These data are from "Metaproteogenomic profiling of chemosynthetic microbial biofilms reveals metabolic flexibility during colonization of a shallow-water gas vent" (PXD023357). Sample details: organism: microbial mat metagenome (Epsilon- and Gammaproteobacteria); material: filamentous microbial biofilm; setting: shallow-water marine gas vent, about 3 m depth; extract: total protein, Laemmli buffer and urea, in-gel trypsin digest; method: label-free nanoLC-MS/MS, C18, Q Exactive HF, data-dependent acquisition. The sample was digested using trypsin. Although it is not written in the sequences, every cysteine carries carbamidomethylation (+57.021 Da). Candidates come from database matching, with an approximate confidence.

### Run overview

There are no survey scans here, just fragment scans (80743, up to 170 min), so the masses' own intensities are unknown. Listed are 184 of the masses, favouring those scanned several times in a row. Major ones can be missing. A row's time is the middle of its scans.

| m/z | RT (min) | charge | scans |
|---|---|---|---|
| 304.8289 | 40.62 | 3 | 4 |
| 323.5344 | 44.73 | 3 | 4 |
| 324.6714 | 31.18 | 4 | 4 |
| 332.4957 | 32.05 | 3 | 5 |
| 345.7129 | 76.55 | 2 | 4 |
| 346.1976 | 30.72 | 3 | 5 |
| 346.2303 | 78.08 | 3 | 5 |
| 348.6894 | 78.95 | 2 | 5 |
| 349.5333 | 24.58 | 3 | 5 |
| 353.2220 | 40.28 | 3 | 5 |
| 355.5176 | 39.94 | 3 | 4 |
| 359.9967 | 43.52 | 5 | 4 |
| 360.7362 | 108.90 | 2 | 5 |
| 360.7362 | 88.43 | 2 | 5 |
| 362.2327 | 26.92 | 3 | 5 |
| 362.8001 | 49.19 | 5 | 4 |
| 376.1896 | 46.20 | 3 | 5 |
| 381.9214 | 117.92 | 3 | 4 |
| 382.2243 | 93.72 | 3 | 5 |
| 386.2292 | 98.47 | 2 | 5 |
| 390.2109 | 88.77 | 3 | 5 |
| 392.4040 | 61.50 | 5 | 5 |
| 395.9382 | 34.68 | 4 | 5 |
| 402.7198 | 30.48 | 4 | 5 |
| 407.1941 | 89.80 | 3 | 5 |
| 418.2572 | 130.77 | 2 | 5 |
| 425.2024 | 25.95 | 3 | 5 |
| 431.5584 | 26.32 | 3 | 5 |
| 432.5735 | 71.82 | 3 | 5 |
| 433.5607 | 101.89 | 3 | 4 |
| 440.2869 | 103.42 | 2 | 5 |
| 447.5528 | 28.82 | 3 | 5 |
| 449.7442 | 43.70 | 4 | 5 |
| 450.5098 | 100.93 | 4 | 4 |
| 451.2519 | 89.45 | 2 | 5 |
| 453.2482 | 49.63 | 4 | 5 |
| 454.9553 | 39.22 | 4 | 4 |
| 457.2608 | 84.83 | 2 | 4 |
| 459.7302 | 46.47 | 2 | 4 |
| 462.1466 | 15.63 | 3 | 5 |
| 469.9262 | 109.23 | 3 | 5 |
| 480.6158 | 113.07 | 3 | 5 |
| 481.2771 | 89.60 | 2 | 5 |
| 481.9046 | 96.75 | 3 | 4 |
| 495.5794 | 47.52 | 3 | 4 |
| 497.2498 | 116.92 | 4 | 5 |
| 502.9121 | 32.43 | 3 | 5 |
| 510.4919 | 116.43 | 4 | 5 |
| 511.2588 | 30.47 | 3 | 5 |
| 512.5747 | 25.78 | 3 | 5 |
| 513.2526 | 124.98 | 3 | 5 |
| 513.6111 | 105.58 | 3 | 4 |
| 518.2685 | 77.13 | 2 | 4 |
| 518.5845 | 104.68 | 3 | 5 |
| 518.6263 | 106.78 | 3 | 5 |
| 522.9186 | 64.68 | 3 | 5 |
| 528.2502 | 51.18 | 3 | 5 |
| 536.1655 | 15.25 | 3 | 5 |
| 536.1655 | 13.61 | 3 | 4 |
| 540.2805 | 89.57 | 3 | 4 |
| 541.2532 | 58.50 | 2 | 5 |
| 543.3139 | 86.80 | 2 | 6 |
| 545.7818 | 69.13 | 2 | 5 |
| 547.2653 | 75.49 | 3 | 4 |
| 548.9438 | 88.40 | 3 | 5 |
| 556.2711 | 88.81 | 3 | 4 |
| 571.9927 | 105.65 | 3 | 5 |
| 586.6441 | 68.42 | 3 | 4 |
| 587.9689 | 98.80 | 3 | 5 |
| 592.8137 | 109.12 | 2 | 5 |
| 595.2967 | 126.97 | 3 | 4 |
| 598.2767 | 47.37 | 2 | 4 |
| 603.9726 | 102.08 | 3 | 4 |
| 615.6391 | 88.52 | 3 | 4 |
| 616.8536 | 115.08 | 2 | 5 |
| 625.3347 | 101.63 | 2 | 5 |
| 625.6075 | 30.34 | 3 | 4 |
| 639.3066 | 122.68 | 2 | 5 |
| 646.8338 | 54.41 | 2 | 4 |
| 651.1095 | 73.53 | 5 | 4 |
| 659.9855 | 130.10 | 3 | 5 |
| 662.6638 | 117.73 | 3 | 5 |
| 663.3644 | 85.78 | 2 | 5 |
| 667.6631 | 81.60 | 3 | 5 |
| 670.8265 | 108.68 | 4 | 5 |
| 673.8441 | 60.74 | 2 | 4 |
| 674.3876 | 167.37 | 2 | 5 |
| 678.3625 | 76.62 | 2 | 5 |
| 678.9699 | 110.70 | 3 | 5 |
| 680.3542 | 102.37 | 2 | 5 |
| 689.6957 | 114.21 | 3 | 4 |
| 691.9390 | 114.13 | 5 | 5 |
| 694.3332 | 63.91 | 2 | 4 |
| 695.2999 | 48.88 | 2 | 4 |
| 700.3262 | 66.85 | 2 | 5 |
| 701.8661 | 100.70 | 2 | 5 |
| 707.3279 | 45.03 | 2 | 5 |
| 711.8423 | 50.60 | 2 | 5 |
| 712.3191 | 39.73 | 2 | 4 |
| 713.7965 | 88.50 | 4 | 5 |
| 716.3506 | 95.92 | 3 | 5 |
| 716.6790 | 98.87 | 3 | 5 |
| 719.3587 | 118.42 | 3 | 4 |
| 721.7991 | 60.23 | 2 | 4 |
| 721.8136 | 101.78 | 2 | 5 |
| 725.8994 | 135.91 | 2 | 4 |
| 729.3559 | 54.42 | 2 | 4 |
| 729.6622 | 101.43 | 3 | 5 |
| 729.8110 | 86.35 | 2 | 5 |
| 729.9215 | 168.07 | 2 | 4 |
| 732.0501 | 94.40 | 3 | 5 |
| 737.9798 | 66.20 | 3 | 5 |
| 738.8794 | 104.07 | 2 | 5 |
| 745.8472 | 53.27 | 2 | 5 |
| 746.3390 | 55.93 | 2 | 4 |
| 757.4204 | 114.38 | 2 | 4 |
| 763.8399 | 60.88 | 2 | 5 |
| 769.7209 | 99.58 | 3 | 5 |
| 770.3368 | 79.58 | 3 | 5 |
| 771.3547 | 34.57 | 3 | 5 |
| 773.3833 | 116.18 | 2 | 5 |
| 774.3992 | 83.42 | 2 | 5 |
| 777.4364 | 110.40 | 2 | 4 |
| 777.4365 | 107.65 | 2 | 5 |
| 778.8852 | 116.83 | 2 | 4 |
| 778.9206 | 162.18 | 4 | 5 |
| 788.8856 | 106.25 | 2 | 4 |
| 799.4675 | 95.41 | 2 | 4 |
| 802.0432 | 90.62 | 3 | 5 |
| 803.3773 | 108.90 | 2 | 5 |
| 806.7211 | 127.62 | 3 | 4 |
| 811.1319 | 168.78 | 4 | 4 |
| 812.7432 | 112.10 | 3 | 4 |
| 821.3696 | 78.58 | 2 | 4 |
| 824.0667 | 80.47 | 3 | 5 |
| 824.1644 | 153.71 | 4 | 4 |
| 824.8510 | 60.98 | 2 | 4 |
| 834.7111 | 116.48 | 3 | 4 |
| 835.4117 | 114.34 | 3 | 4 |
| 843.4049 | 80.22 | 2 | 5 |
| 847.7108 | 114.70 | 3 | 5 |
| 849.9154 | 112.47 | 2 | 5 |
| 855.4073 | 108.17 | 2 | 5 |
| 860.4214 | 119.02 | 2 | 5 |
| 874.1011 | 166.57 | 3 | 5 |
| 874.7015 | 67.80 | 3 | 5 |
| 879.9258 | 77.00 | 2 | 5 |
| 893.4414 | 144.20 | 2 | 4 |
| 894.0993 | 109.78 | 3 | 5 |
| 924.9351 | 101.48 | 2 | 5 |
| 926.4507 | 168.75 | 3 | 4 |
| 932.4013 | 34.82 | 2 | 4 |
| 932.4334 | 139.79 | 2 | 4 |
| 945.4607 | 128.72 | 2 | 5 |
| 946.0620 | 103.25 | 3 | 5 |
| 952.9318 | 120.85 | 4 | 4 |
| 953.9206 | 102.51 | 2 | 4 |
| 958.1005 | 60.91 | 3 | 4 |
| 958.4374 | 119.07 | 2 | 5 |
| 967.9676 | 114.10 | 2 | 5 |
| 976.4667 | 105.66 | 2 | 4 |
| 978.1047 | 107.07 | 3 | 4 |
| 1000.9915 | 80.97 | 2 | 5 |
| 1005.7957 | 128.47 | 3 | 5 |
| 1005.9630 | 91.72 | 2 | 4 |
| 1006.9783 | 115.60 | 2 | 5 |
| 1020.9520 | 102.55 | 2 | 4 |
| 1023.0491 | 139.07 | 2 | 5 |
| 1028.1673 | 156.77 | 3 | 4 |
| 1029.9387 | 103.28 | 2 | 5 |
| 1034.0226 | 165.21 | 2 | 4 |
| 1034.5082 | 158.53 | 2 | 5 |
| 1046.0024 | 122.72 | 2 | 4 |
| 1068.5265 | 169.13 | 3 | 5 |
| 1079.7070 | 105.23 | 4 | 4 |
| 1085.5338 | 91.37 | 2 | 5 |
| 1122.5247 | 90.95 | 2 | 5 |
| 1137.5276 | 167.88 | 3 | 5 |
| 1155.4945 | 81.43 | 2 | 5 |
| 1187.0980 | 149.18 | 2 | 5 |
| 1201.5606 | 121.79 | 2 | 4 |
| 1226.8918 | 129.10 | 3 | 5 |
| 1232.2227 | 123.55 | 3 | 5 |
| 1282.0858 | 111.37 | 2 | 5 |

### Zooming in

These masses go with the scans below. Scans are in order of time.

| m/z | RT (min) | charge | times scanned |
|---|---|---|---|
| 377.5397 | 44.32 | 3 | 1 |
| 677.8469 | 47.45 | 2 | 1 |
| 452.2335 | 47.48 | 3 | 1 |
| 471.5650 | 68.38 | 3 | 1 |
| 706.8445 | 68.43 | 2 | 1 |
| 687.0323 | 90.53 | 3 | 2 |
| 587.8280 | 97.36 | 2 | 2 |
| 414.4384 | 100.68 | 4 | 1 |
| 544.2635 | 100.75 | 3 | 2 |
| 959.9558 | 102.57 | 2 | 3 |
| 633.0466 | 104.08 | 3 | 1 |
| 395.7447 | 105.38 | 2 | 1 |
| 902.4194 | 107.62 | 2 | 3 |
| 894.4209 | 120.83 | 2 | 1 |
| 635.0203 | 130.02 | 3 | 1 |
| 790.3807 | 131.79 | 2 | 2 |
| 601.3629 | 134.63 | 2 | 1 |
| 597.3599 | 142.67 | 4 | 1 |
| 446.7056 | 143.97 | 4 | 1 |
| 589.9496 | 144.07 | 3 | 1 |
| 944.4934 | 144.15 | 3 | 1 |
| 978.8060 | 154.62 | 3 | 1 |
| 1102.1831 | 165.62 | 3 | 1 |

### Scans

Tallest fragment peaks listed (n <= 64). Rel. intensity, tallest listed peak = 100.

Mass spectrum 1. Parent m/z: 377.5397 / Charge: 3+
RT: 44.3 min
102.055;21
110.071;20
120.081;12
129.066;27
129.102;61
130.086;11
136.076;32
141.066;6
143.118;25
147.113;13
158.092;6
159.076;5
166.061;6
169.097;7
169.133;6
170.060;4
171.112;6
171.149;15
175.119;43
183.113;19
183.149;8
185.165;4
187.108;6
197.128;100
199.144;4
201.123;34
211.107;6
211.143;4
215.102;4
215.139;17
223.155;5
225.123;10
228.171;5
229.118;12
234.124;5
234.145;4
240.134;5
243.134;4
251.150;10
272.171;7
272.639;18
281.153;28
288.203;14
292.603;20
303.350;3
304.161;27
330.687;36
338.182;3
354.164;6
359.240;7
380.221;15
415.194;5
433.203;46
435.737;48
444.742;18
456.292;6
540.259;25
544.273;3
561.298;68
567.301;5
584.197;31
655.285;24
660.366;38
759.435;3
Fragment assignments: {"102.055": "a1", "158.092": "y1-NH3", "171.149": "internal-VV-CO", "175.119": "y1", "199.144": "internal-VV", "201.123": "internal-EV-CO", "211.107": "internal-EV-H2O", "215.139": "a2", "225.123": "b2-H2O", "228.171": "internal-VK", "229.118": "internal-EV", "243.134": "b2", "272.639": "y4-NH3++", "281.153": "y4++", "304.161": "y2", "330.687": "y5++", "354.164": "b3-H2O", "380.221": "y6++", "415.194": "y3-H2O", "433.203": "y3", "435.737": "y7-H2O++", "444.742": "y7++", "544.273": "y4-NH3", "561.298": "y4", "660.366": "y5", "759.435": "y6"}
Rank 1: ELEVVKEER
Posterior probability: 50%
Next best: EIEVVKEER 50%

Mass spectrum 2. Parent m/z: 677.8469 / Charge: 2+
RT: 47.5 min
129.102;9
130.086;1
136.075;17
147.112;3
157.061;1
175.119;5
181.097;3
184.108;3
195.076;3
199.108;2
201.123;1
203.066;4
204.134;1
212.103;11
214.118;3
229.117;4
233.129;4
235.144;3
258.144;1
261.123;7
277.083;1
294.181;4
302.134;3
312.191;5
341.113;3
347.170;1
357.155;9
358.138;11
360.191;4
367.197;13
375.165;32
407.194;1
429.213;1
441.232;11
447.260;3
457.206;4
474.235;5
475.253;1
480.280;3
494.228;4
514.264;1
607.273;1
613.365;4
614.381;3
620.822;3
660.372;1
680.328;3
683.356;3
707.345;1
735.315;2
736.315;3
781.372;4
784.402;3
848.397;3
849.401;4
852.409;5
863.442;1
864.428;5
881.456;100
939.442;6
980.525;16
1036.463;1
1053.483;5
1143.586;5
Fragment assignments: {"136.075": "imm. Y", "175.119": "y1", "181.097": "internal-PT-H2O", "184.108": "a2", "195.076": "b2-NH3", "199.108": "internal-PT", "212.103": "b2", "214.118": "internal-NV", "233.129": "internal-PY-CO", "261.123": "internal-PY", "347.170": "a3", "357.155": "b3-H2O", "358.138": "b3-NH3", "360.191": "internal-PYV", "375.165": "b3", "441.232": "y8++", "457.206": "b4-NH3", "474.235": "b4", "620.822": "y11++", "683.356": "y6", "784.402": "y7", "863.442": "y8-H2O", "864.428": "y8-NH3", "881.456": "y8", "980.525": "y9", "1143.586": "y10"}
Rank 1: NPYVPTSHANVR
Posterior probability: 99%

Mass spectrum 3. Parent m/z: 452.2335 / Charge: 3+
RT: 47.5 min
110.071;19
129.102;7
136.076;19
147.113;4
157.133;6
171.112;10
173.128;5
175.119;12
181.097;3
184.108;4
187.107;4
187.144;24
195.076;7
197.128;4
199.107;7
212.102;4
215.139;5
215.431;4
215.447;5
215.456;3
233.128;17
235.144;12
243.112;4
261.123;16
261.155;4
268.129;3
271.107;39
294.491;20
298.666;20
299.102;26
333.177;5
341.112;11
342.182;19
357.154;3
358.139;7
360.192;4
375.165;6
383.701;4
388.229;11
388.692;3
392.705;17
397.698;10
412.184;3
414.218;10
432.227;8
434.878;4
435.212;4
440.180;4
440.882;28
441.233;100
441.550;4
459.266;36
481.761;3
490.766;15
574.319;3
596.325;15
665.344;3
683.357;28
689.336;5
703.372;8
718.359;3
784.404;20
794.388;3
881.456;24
Same neutral mass as scan 2, at another charge and at about the same time. Shared peaks include scan 2's b2, b3, y1, y6, y7, y8 and y8++.
Fragment assignments: {"110.071": "imm. H", "136.076": "imm. Y", "171.112": "internal-PT-CO", "175.119": "y1", "181.097": "internal-PT-H2O", "184.108": "a2", "195.076": "b2-NH3", "197.128": "internal-VP", "199.107": "internal-PT", "212.102": "b2", "233.128": "internal-PY-CO", "261.123": "internal-PY", "298.666": "y5++", "333.177": "y6-H2O++", "342.182": "y6++", "357.154": "b3-H2O", "358.139": "b3-NH3", "360.192": "internal-PYV", "375.165": "b3", "383.701": "y7-H2O++", "388.229": "y3", "392.705": "y7++", "414.218": "y11+++", "432.227": "y8-H2O++", "441.233": "y8++", "459.266": "y4", "481.761": "y9-H2O++", "490.766": "y9++", "596.325": "y5", "665.344": "y6-H2O", "683.357": "y6", "784.404": "y7", "881.456": "y8"}
Rank 1: NPYVPTSHANVR
Posterior probability: 99%

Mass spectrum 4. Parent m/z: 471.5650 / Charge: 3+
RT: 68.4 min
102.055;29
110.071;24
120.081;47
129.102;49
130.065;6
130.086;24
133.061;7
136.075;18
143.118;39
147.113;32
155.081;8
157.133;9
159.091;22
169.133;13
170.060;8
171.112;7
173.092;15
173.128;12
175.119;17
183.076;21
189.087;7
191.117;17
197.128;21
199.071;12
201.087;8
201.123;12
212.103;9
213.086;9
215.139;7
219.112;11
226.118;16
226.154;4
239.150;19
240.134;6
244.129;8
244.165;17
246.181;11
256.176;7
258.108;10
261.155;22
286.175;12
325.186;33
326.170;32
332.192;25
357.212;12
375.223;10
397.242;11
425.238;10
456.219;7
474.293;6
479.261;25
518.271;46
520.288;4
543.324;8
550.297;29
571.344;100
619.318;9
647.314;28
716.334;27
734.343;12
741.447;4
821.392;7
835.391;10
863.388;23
Fragment assignments: {"102.055": "imm. E", "120.081": "b2-NH3++", "129.102": "y1-H2O", "130.086": "y1-NH3", "147.113": "y1", "239.150": "b2-NH3", "240.134": "y4++", "244.129": "y2-NH3", "256.176": "b2", "261.155": "y2", "332.192": "y3", "479.261": "y4", "518.271": "b4", "550.297": "y5", "619.318": "a5", "647.314": "b5", "716.334": "b6-H2O", "734.343": "b6", "835.391": "a7", "863.388": "b7"}
Rank 1: VRFDESEAFANK
Posterior probability: 99%

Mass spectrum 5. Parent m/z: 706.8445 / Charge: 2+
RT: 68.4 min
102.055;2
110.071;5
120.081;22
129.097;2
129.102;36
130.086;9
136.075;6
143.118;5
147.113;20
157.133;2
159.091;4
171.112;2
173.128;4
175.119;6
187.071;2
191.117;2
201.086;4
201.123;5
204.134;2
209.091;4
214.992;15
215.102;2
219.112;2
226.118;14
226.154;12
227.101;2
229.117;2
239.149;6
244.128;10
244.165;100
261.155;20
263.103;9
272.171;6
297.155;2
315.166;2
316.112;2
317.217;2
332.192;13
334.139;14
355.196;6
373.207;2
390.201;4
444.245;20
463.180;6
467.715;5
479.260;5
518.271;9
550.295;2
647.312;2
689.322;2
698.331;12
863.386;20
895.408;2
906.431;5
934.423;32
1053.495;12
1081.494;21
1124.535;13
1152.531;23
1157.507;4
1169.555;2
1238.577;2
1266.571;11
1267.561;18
Same neutral mass as scan 4, in a different charge state and at about the same time. The peaks in common include scan 4's b4, b5, b7, y1, y2, y3, y4 and y5.
Fragment assignments: {"102.055": "imm. E", "120.081": "imm. F", "129.102": "y1-H2O", "130.086": "y1-NH3", "147.113": "y1", "191.117": "internal-AF-CO", "201.086": "internal-EA", "219.112": "internal-AF", "239.149": "b2-NH3", "244.128": "y2-NH3", "261.155": "y2", "263.103": "internal-FD", "315.166": "y3-NH3", "332.192": "y3", "467.715": "b8++", "479.260": "y4", "518.271": "b4", "550.295": "y5", "647.312": "b5", "698.331": "precursor-NH3++", "863.386": "b7", "895.408": "y8", "906.431": "a8", "934.423": "b8", "1053.495": "a9", "1081.494": "b9", "1124.535": "a10", "1152.531": "b10", "1157.507": "y10", "1238.577": "a11", "1266.571": "b11"}
Rank 1: VRFDESEAFANK
Posterior probability: 99%

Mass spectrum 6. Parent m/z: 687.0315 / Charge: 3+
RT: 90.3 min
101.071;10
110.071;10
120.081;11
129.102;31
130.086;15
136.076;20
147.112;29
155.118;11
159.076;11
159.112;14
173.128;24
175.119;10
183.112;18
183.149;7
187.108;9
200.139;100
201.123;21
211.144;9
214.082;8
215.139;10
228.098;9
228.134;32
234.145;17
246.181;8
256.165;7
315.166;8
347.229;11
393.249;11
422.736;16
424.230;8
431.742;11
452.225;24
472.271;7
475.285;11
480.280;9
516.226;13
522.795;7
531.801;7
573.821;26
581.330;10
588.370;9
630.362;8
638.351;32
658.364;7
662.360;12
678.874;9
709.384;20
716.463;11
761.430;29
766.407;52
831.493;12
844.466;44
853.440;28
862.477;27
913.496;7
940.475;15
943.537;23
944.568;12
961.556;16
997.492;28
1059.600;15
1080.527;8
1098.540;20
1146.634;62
Fragment assignments: {"101.071": "imm. Q", "110.071": "imm. H", "120.081": "imm. F", "129.102": "y1-H2O", "130.086": "y1-NH3", "147.112": "y1", "159.076": "internal-TG", "173.128": "a2", "183.112": "b2-H2O", "201.123": "b2", "246.181": "y2", "393.249": "y3", "422.736": "b8-H2O++", "431.742": "b8++", "472.271": "b9-H2O++", "480.280": "y4", "522.795": "b10-H2O++", "531.801": "b10++", "581.330": "y5", "638.351": "y6", "709.384": "y7", "766.407": "y8", "844.466": "b8-H2O", "853.440": "y9", "862.477": "b8", "940.475": "y10", "943.537": "b9-H2O", "997.492": "y11", "1080.527": "y12-H2O", "1098.540": "y12"}
Rank 1: SIQH(ox)PVIAVTGSSGAGTSFVK
Posterior probability: 30%
Next best: SIQHP(ox)VIAVTGSSGAGTSFVK 25%; none of these 45%

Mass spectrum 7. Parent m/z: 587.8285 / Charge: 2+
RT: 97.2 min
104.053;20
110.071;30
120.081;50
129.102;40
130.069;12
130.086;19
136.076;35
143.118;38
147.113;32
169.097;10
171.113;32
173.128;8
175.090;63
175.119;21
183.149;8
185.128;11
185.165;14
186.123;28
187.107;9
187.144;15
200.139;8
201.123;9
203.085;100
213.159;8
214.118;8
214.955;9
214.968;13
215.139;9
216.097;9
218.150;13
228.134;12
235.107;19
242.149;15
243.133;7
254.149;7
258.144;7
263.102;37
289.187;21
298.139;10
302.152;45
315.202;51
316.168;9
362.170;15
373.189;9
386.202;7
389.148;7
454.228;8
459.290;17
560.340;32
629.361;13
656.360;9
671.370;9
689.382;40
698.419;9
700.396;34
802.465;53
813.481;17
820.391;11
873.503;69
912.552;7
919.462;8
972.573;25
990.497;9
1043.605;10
Fragment assignments: {"104.053": "imm. M", "129.102": "y1-H2O", "130.086": "y1-NH3", "143.118": "internal-AV-CO", "147.113": "y1", "171.113": "internal-AV", "175.090": "a2", "185.128": "internal-AL", "200.139": "y2-H2O", "201.123": "y2-NH3", "203.085": "b2", "215.139": "internal-LE-CO", "218.150": "y2", "242.149": "internal-AVA", "243.133": "internal-LE", "289.187": "y3", "302.152": "b3", "373.189": "b4", "459.290": "y5", "560.340": "y6", "671.370": "y7-H2O", "689.382": "y7", "802.465": "y8", "873.503": "y9", "972.573": "y10", "1043.605": "y11"}
Rank 1: MAVALETGLAAK
Posterior probability: 99%

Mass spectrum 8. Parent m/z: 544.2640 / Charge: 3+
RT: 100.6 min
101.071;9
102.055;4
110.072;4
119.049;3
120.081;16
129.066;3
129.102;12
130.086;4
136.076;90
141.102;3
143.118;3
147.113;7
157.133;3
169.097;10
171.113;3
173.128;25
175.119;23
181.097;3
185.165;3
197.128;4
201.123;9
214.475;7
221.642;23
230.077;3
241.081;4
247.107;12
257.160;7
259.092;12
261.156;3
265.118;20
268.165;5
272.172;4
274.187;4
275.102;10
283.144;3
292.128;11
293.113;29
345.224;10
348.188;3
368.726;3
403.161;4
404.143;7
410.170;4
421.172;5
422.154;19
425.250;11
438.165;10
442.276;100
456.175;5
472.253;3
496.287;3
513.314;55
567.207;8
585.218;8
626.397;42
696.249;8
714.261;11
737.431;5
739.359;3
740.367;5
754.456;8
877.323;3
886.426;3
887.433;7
Fragment assignments: {"101.071": "imm. Q", "102.055": "a1", "136.076": "imm. Y", "141.102": "internal-AP-CO", "143.118": "internal-AV-CO", "169.097": "internal-AP", "171.113": "internal-AV", "175.119": "y1", "221.642": "y4++", "241.081": "internal-EE-H2O", "257.160": "y5++", "259.092": "internal-EE", "265.118": "a2", "268.165": "internal-PAV", "274.187": "y2", "275.102": "b2-H2O", "292.128": "internal-YQ", "293.113": "b2", "345.224": "y3", "403.161": "internal-EYQ-H2O", "404.143": "internal-YEE-H2O", "421.172": "internal-EYQ", "422.154": "internal-YEE", "425.250": "y4-NH3", "438.165": "b3-H2O", "442.276": "y4", "456.175": "b3", "496.287": "y5-NH3", "513.314": "y5", "567.207": "b4-H2O", "585.218": "b4", "626.397": "y6", "696.249": "b5-H2O", "714.261": "b5", "737.431": "y7-NH3", "754.456": "y7", "877.323": "b6"}
Rank 1: EYYEEYQIAPAVR
Posterior probability: 99%

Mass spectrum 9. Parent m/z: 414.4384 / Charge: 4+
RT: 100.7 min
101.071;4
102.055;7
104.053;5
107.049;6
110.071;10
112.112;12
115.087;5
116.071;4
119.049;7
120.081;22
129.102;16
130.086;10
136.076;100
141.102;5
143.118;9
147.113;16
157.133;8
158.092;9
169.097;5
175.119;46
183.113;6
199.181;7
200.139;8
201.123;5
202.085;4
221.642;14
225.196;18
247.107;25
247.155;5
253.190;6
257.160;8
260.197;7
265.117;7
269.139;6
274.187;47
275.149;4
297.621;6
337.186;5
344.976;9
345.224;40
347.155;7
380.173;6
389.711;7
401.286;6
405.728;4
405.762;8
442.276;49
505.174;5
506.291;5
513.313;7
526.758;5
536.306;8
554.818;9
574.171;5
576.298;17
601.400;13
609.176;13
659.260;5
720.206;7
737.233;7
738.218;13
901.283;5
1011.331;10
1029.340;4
Relative to scan 8, the neutral mass is about 23.95 Da heavier. The peaks in common include that scan's y1, y2, y3, y4, y4++, y5 and y5++. Shifted by that mass: scan 8's b5 to 738.218, b6 to 901.283.
Fragment assignments: {"101.071": "imm. Q", "102.055": "a1", "136.076": "imm. Y", "141.102": "internal-AP-CO", "158.092": "y1-NH3", "169.097": "internal-AP", "175.119": "y1", "221.642": "y4++", "257.160": "y5++", "265.117": "a2", "274.187": "y2", "345.224": "y3", "442.276": "y4", "513.313": "y5", "526.758": "y9-H2O++", "574.171": "internal-EE(al)YQ", "609.176": "internal-YYEE(al)", "720.206": "b5-H2O", "738.218": "b5", "901.283": "b6", "1011.331": "b7-H2O", "1029.340": "b7"}
Rank 1: EYYEEYQIAPAVR with an aluminium ion in place of three protons (+23.958 Da) (unlocalised)
Posterior probability: 90%

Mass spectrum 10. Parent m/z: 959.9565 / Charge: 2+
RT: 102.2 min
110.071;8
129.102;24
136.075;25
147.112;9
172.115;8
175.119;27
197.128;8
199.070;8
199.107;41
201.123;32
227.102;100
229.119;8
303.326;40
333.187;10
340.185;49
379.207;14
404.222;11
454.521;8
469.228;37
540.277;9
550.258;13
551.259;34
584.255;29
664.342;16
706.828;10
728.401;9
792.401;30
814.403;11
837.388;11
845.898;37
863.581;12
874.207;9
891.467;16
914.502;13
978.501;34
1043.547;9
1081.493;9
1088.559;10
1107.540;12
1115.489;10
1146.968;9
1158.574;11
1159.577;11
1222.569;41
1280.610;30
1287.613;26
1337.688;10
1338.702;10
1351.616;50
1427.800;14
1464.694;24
Fragment assignments: {"175.119": "y1", "201.123": "a2", "229.119": "b2", "333.187": "y3", "340.185": "internal-PEI", "404.222": "y4", "469.228": "internal-PEIE", "551.259": "y5", "584.255": "internal-PEIED", "664.342": "y6", "728.401": "y7-CH4SO", "792.401": "y7", "837.388": "y15-NH3++", "845.898": "y15++", "891.467": "y8", "914.502": "y9-CH4SO", "978.501": "y9", "1043.547": "y10-CH4SO", "1107.540": "y10", "1158.574": "y11-CH4SO", "1159.577": "y11-CH4SO isotope", "1222.569": "y11", "1287.613": "y12-CH4SO", "1351.616": "y12", "1464.694": "y13"}
Rank 1: EVPEIEDESVQIM(ox)ASAR
Posterior probability: 90%

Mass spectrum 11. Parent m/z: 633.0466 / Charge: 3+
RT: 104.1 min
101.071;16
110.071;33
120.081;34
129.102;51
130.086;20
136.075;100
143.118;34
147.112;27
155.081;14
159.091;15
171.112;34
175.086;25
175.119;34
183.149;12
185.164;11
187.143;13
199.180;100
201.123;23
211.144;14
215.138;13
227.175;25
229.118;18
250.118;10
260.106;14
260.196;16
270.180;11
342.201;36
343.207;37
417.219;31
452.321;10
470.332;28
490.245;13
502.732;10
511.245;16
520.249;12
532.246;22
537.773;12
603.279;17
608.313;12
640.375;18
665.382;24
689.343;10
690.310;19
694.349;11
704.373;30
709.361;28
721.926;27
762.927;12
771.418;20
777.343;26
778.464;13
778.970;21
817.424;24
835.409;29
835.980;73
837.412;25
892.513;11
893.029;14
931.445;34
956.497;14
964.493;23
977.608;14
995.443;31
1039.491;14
Fragment assignments: {"101.071": "imm. Q", "110.071": "imm. H", "129.102": "y1-H2O", "130.086": "y1-NH3", "147.112": "y1", "187.143": "y3++", "199.180": "a2", "227.175": "b2", "260.196": "y2", "342.201": "b3", "452.321": "y4-H2O", "470.332": "y4", "665.382": "y11++", "721.926": "y12++", "762.927": "b13++", "778.464": "y13++", "778.970": "y13++ isotope", "835.980": "y14++", "892.513": "y15++", "977.608": "y8"}
Rank 1: LIDIISHQHIEKPLLK
Posterior probability: 99%

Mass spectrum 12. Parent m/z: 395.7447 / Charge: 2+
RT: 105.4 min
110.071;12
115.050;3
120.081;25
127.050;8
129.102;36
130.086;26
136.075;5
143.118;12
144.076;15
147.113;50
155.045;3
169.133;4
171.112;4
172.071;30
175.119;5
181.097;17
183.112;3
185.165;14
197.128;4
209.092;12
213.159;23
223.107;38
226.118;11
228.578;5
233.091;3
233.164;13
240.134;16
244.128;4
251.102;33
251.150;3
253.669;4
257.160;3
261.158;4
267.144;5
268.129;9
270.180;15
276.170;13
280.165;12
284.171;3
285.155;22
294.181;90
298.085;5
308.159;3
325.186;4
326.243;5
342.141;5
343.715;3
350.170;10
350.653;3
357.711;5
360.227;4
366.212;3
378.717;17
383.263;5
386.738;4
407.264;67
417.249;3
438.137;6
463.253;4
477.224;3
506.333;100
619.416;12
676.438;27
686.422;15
Fragment assignments: {"120.081": "imm. F", "129.102": "y1-H2O", "130.086": "y1-NH3", "143.118": "internal-GL-CO", "144.076": "a2", "147.113": "y1", "155.045": "b2-NH3", "171.112": "internal-GL", "172.071": "b2", "185.165": "internal-LV-CO", "213.159": "internal-LV", "233.164": "internal-LF-CO", "253.669": "y4++", "257.160": "a3", "261.158": "internal-LF", "267.144": "b3-H2O", "268.129": "b3-NH3", "270.180": "internal-GLV", "276.170": "y2-H2O", "285.155": "b3", "294.181": "y2", "326.243": "internal-LVL", "360.227": "internal-VLF", "366.212": "b4-H2O", "383.263": "internal-GLVL", "386.738": "precursor-H2O++", "407.264": "y3", "506.333": "y4", "619.416": "y5", "676.438": "y6"}
Rank 1: NGLVLFK
Posterior probability: 99%

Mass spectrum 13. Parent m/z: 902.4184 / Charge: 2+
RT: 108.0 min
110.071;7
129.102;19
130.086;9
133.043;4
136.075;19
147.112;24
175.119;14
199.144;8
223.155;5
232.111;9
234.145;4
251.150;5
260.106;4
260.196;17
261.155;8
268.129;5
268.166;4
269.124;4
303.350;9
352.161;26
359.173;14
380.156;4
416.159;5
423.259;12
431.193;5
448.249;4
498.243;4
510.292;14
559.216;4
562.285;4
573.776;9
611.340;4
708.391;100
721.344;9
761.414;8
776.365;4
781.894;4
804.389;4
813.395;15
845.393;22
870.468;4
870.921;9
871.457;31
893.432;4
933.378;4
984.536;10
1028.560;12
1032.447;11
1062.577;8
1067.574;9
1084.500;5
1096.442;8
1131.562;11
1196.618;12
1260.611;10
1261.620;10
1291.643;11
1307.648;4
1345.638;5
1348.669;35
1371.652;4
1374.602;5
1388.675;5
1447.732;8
Fragment assignments: {"129.102": "y1-H2O", "130.086": "y1-NH3", "136.075": "imm. Y", "147.112": "y1", "260.196": "y2", "269.124": "b4", "352.161": "b5-CH4SO", "416.159": "b5", "423.259": "y3", "510.292": "y4", "559.216": "internal-PGM(ox)QE", "562.285": "internal-PTSYL", "611.340": "y5", "708.391": "y6", "813.395": "y14-CH4SO++", "845.393": "y14++", "871.457": "y7", "933.378": "b9", "984.536": "y8", "1032.447": "b10-CH4SO", "1067.574": "y9-CH4SO", "1096.442": "b10", "1196.618": "y10-CH4SO", "1260.611": "y10", "1261.620": "y10 isotope", "1371.652": "y11-NH3", "1388.675": "y11"}
Rank 1: GGPGM(ox)QEM(ox)LYPTSYLK
Posterior probability: 99%

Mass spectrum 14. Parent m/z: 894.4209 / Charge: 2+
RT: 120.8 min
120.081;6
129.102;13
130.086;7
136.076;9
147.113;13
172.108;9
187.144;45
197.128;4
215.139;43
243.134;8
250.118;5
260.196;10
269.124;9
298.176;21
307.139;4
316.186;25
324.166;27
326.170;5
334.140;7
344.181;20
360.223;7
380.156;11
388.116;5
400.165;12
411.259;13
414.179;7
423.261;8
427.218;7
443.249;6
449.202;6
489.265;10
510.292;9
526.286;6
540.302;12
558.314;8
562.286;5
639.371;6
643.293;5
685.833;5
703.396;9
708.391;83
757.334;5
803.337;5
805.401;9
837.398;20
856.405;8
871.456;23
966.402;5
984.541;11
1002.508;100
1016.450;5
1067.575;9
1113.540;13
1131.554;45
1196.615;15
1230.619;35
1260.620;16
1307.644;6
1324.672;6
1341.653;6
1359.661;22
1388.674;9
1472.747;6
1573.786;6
Against scan 13, this peptide measures about 16.00 Da lighter. Shared peaks include scan 13's y2, y3, y4, y6, y7, y8, y10 and y11. Moved by the same mass, divided by the ion's charge: that scan's b5 to 400.165, y14++ to 837.398.
Fragment assignments: {"129.102": "y1-H2O", "130.086": "y1-NH3", "136.076": "imm. Y", "147.113": "y1", "260.196": "y2", "269.124": "b4", "400.165": "b5", "414.179": "internal-PGMQ", "423.261": "y3", "449.202": "internal-YPTS", "510.292": "y4", "562.286": "internal-PTSYL", "685.833": "y11-H2O++", "708.391": "y6", "805.401": "y14-CH4SO++", "837.398": "y14++", "871.456": "y7", "984.541": "y8", "1016.450": "b10-CH4SO", "1067.575": "y9-CH4SO", "1196.615": "y10-CH4SO", "1260.620": "y10", "1324.672": "y11-CH4SO", "1388.674": "y11"}
Rank 1: GGPGMQEM(ox)LYPTSYLK
Posterior probability: 99%

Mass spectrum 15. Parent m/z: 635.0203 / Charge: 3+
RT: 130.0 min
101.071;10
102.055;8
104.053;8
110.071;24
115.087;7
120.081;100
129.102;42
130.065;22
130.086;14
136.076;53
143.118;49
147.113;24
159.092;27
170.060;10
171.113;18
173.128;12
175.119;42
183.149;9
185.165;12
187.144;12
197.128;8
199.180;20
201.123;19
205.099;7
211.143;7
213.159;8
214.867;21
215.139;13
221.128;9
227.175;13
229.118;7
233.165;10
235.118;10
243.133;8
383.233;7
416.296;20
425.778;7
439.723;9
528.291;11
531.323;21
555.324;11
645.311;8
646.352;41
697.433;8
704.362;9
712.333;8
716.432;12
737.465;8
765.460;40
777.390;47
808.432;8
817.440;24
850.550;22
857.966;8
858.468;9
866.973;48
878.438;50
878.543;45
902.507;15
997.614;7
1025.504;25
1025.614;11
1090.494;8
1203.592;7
Fragment assignments: {"102.055": "imm. E", "104.053": "imm. M", "120.081": "imm. F", "143.118": "a2", "171.113": "b2", "175.119": "y1", "183.149": "internal-PL-CO", "185.165": "internal-LV-CO", "199.180": "internal-LI-CO", "201.123": "internal-VE-CO", "211.143": "internal-PL", "213.159": "internal-LV", "227.175": "internal-LI", "229.118": "internal-VE", "383.233": "b7++", "416.296": "y3", "439.723": "y7++", "531.323": "y4", "555.324": "b5", "646.352": "y5", "737.465": "a7", "765.460": "b7", "777.390": "y6", "808.432": "y13-H2O++", "817.440": "y13++", "850.550": "a8", "857.966": "y14-H2O++", "858.468": "y14-H2O++ isotope", "866.973": "y14++", "878.438": "y7", "878.543": "b8", "997.614": "a9", "1025.504": "y8", "1025.614": "b9"}
Rank 1: GLVERPLIFTMDDLKR
Posterior probability: 99%

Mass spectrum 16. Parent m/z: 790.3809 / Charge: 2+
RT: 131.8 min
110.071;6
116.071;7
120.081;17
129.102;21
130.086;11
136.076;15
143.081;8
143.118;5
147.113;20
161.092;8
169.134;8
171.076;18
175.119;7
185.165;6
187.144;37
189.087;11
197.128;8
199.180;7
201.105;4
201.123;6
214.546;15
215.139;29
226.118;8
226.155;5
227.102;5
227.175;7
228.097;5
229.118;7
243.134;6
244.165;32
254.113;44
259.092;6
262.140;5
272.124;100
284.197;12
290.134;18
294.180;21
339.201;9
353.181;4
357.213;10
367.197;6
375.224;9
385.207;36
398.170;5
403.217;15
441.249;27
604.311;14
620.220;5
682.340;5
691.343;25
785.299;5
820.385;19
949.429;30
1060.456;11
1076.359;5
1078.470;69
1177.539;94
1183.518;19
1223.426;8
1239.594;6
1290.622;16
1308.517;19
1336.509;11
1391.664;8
Fragment assignments: {"120.081": "imm. F", "129.102": "y1-H2O", "130.086": "y1-NH3", "136.076": "imm. Y", "147.113": "y1", "161.092": "a2", "171.076": "b2-H2O", "187.144": "internal-TI-CO", "189.087": "b2", "197.128": "internal-TI-H2O", "201.123": "internal-VE-CO", "215.139": "internal-TI", "229.118": "internal-VE", "259.092": "internal-EE", "262.140": "a3", "272.124": "b3-H2O", "290.134": "b3", "294.180": "y2", "375.224": "a4", "385.207": "b4-H2O", "398.170": "internal-SYF", "403.217": "b4", "441.249": "y3", "604.311": "y4", "691.343": "y5", "820.385": "y6", "949.429": "y7", "1060.456": "y8-H2O", "1078.470": "y8", "1177.539": "y9", "1290.622": "y10", "1391.664": "y11"}
Rank 1: STTIVEEESYFFK
Posterior probability: 99%

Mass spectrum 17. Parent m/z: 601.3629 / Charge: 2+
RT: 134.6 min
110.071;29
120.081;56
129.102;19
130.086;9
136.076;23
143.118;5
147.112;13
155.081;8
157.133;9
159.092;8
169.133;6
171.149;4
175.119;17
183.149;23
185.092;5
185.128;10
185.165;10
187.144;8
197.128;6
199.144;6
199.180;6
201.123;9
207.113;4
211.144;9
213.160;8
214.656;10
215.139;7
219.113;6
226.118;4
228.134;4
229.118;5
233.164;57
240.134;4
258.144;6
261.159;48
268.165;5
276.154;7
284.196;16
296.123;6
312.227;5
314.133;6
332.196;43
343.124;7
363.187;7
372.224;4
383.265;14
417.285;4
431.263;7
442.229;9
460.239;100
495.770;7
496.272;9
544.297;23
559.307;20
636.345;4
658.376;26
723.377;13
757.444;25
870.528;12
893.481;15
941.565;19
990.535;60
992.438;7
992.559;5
Fragment assignments: {"120.081": "imm. F", "129.102": "y1-H2O", "130.086": "y1-NH3", "147.112": "y1", "157.133": "internal-AL-CO", "169.133": "internal-VP-CO", "171.149": "internal-VV-CO", "185.092": "internal-PS", "185.128": "internal-AL", "185.165": "internal-LV-CO", "197.128": "internal-VP", "199.144": "internal-VV", "213.160": "internal-LV", "219.113": "internal-FA", "233.164": "a2", "258.144": "y2-H2O", "261.159": "b2", "276.154": "y2", "284.196": "internal-ALV", "296.123": "internal-PSE-H2O", "312.227": "internal-LVV", "314.133": "internal-PSE", "332.196": "b3", "363.187": "y3", "383.265": "internal-ALVV", "431.263": "internal-FALV", "442.229": "y4-H2O", "460.239": "y4", "559.307": "y5", "658.376": "y6", "757.444": "y7", "870.528": "y8", "941.565": "y9"}
Rank 1: LFALVVVPSEK
Posterior probability: 99%

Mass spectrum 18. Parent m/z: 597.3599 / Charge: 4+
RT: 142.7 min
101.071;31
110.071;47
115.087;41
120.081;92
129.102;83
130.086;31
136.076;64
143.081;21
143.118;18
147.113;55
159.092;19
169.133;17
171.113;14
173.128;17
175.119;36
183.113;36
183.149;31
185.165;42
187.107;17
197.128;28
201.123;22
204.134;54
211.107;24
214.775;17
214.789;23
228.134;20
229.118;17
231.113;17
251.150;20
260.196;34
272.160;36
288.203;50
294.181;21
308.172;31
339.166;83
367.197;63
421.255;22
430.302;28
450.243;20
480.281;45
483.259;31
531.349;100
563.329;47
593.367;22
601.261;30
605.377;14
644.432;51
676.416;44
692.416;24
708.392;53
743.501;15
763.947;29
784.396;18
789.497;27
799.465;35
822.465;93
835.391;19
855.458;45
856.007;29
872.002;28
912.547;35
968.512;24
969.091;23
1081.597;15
Fragment assignments: {"101.071": "imm. Q", "110.071": "imm. H", "115.087": "a2", "129.102": "y1-H2O", "130.086": "y1-NH3", "143.081": "b2", "147.113": "y1", "260.196": "y2", "272.160": "internal-ITG", "308.172": "internal-GIH", "421.255": "y8-NH3++", "430.302": "y4", "450.243": "b5", "531.349": "y5", "563.329": "b6", "644.432": "y6", "676.416": "b7", "743.501": "y7", "763.947": "y14++", "789.497": "b8", "799.465": "y15++", "822.465": "b16++", "856.007": "y16++", "872.002": "b17++", "912.547": "y17++", "969.091": "y18++"}
Rank 1: AAGIHLILATQRPSVDVITGLIK
Posterior probability: 50%
Next best: AAGLHLILATQRPSVDVITGLIK 50%

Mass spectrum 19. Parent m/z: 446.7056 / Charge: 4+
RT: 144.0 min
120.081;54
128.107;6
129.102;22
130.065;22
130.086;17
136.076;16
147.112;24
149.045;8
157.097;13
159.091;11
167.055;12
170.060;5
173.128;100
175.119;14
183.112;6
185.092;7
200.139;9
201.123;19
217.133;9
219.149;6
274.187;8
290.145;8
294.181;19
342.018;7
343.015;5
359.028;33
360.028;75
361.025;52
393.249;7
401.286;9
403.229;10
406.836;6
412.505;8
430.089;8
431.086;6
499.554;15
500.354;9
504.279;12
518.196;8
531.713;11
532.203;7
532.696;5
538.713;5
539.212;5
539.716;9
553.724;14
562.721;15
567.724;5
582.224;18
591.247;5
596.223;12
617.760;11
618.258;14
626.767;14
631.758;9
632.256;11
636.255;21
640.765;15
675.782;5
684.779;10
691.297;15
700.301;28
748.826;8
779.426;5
Fragment assignments: {"120.081": "imm. F", "129.102": "y1-H2O", "130.086": "y1-NH3", "136.076": "imm. Y", "147.112": "y1", "159.091": "imm. W", "173.128": "a2", "183.112": "b2-H2O", "201.123": "b2", "294.181": "y2", "393.249": "y3", "504.279": "y4-NH3", "591.247": "y9++", "617.760": "y10-H2O++", "618.258": "y10-NH3++", "626.767": "y10++", "691.297": "y11-H2O++", "700.301": "y11++", "748.826": "y12++"}
Rank 1: SLSPFAYSEGWQVFK with a calcium ion in place of two protons (+37.947 Da) (unlocalised)
Posterior probability: 90%

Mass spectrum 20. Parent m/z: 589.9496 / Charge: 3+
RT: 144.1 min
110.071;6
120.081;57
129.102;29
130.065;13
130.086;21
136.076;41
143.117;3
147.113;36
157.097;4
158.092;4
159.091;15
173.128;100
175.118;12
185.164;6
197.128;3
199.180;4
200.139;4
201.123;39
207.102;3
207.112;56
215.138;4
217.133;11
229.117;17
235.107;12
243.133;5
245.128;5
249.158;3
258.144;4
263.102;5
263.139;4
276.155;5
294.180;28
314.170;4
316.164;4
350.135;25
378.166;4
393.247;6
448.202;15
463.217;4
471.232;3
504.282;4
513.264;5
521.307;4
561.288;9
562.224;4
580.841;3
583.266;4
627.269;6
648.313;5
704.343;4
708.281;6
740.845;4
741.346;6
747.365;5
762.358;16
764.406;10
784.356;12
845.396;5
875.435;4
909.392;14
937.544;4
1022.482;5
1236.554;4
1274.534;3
Relative to scan 19, this peptide measures about 15.97 Da lighter. The peaks in common include that scan's b2, y1, y2 and y3. Shifted by that mass, divided by the ion's charge: that scan's y9++ to 583.266, y12++ to 740.845.
Fragment assignments: {"120.081": "imm. F", "129.102": "y1-H2O", "130.086": "y1-NH3", "136.076": "imm. Y", "147.113": "y1", "159.091": "imm. W", "173.128": "a2", "197.128": "y3++", "201.123": "b2", "207.112": "internal-AY-CO", "217.133": "internal-PF-CO", "235.107": "internal-AY", "245.128": "internal-PF", "294.180": "y2", "316.164": "internal-PFA", "393.247": "y3", "471.232": "internal-GWQV", "504.282": "y4-NH3", "521.307": "y4", "583.266": "y9++", "740.845": "y12++", "741.346": "y12++ isotope", "764.406": "y6", "784.356": "y13++", "1236.554": "y10"}
Rank 1: SLSPFAYSEGWQVFK and a sodium ion in place of a proton (+21.982 Da), position not fixed by the fragments
Posterior probability: 90%

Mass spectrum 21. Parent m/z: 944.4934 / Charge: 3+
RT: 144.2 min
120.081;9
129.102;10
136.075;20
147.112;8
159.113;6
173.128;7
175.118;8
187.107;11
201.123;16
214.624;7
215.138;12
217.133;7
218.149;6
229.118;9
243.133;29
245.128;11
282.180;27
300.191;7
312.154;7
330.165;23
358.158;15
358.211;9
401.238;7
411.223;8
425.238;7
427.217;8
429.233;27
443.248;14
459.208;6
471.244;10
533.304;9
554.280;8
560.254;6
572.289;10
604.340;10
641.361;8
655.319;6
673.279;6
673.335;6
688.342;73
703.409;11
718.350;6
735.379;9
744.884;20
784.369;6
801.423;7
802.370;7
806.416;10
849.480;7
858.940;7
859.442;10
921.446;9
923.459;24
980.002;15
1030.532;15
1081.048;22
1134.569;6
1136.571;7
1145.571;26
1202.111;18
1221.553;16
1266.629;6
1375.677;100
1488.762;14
Fragment assignments: {"129.102": "y1-H2O", "147.112": "y1", "159.113": "a2", "173.128": "internal-SL-CO", "187.107": "b2", "201.123": "internal-SL", "215.138": "internal-TI", "229.118": "internal-DI", "243.133": "internal-LE", "282.180": "b3-H2O", "300.191": "b3", "312.154": "internal-SLE-H2O", "330.165": "internal-SLE", "358.158": "internal-IED", "401.238": "a4", "411.223": "b4-H2O", "429.233": "b4", "443.248": "internal-SLEI", "459.208": "internal-TIED", "471.244": "internal-IEDI", "688.342": "y14++", "703.409": "y6", "744.884": "y15++", "801.423": "y16++", "858.940": "y17++", "859.442": "y17++ isotope", "923.459": "y18++", "980.002": "y19++", "1030.532": "y20++", "1081.048": "y21++", "1134.569": "y11", "1136.571": "y22-H2O++", "1145.571": "y22++", "1202.111": "y23++", "1266.629": "y24++", "1375.677": "y14", "1488.762": "y15"}
Rank 1: VSLEIETTIEDILPGSGTSADRPTTTK
Posterior probability: 99%
Further peaks fit a co-eluting peptide: LAISQAAVPFIYGNYGDQNAMASGLTR (3+), giving y1 175.118, y5 533.304, y6 604.340, y7 735.379, y8 806.416

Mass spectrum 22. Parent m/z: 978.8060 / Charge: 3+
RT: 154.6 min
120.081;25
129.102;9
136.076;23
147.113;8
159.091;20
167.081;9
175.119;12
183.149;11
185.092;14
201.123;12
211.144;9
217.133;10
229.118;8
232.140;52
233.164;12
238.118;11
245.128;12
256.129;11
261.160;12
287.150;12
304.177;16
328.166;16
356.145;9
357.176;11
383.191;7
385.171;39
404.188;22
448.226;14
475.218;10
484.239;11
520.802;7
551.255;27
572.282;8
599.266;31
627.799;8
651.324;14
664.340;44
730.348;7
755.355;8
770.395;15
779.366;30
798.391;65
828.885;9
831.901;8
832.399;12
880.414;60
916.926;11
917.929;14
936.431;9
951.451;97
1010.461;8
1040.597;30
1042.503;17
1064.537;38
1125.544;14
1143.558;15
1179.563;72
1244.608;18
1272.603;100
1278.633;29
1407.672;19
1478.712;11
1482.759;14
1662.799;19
Fragment assignments: {"120.081": "imm. F", "136.076": "imm. Y", "167.081": "internal-PS-H2O", "175.119": "y1", "185.092": "internal-PS", "201.123": "internal-EV-CO", "217.133": "internal-FP-CO", "229.118": "internal-EV", "232.140": "y2", "233.164": "internal-LF-CO", "238.118": "internal-PSA-H2O", "245.128": "internal-FP", "256.129": "internal-PSA", "261.160": "internal-LF", "287.150": "b2-NH3", "304.177": "b2", "385.171": "internal-EPSA", "404.188": "y4", "448.226": "b7++", "475.218": "internal-PFTE", "484.239": "internal-PSAEV", "551.255": "y5", "572.282": "b9++", "599.266": "internal-PSAEVD", "627.799": "b10-H2O++", "651.324": "b5", "664.340": "y6", "755.355": "b13-H2O++", "770.395": "a6", "779.366": "y7", "798.391": "b6", "828.885": "b14++", "831.901": "y16++", "832.399": "y16++ isotope", "880.414": "y8", "951.451": "y9", "1042.503": "b8", "1064.537": "y10", "1125.544": "b9-H2O", "1143.558": "b9", "1179.563": "y11", "1244.608": "a10", "1272.603": "b10", "1278.633": "y12", "1407.672": "y13", "1478.712": "y14", "1662.799": "y16"}
Rank 1: FRPSYFPFTEPSAEVDIATN(deam)LFGDGR
Posterior probability: 99%

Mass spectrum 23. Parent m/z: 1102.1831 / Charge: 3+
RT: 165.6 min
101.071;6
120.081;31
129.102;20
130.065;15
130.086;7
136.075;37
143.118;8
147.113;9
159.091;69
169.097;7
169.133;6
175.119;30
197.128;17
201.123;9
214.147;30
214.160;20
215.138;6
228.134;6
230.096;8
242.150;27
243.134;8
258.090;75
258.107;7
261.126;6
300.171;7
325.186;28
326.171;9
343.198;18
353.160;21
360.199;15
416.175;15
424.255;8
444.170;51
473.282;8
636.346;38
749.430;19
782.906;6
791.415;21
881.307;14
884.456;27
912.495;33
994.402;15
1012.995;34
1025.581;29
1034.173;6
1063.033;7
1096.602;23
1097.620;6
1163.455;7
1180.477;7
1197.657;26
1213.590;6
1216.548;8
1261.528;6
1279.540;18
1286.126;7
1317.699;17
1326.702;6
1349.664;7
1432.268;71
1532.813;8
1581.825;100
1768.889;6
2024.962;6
Fragment assignments: {"136.075": "imm. Y", "159.091": "imm. W", "169.133": "internal-VP-CO", "175.119": "y1", "197.128": "internal-VP", "230.096": "internal-PC-CO", "258.090": "internal-PC", "300.171": "internal-LW", "360.199": "y3", "444.170": "internal-PCW", "473.282": "y4", "636.346": "y5", "749.430": "y6", "782.906": "y14-NH3++", "791.415": "y14++", "881.307": "b9", "884.456": "y15++", "912.495": "y7", "994.402": "b10", "1012.995": "y17++", "1025.581": "y8", "1096.602": "y9", "1163.455": "b11-NH3", "1180.477": "b11", "1197.657": "y10", "1261.528": "b12-H2O", "1279.540": "b12", "1326.702": "y11", "1581.825": "y14", "2024.962": "y17"}
Rank 1: MSNSAGM(ox)ADLWVPCWPGTETALYLYLANR selected as M+1
Posterior probability: 70%
Next best: M(ox)SNSAGMADLWVPCWPGTETALYLYLANR selected as M+1 25%

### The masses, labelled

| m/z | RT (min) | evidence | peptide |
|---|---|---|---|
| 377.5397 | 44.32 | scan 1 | ELEVVKEER (I or L uncertain) |
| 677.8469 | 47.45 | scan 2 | NPYVPTSHANVR |
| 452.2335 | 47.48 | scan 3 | NPYVPTSHANVR |
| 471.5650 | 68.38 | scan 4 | VRFDESEAFANK |
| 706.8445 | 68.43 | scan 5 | VRFDESEAFANK |
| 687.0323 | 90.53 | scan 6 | SIQH(ox)PVIAVTGSSGAGTSFVK (only a guess) |
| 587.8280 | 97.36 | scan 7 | MAVALETGLAAK |
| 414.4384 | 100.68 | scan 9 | EYYEEYQIAPAVR, carrying an aluminium ion in place of three protons (+23.958 Da) at an undetermined site |
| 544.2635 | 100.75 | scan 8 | EYYEEYQIAPAVR |
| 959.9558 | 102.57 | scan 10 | EVPEIEDESVQIM(ox)ASAR |
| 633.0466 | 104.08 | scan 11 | LIDIISHQHIEKPLLK |
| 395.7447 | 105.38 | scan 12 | NGLVLFK |
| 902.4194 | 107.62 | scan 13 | GGPGM(ox)QEM(ox)LYPTSYLK |
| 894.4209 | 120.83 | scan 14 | GGPGMQEM(ox)LYPTSYLK |
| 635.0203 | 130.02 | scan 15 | GLVERPLIFTMDDLKR |
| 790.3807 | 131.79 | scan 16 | STTIVEEESYFFK |
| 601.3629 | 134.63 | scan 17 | LFALVVVPSEK |
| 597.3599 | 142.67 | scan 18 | AAGIHLILATQRPSVDVITGLIK (I or L uncertain) |
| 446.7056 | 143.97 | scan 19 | SLSPFAYSEGWQVFK and a calcium ion in place of two protons (+37.947 Da), position not fixed by the fragments |
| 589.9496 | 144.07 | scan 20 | SLSPFAYSEGWQVFK + a sodium ion in place of a proton (+21.982 Da) (site open) |
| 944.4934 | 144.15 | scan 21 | VSLEIETTIEDILPGSGTSADRPTTTK |
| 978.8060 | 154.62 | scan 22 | FRPSYFPFTEPSAEVDIATN(deam)LFGDGR |
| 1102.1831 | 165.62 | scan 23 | MSNSAGM(ox)ADLWVPCWPGTETALYLYLANR selected as M+1 (site uncertain) |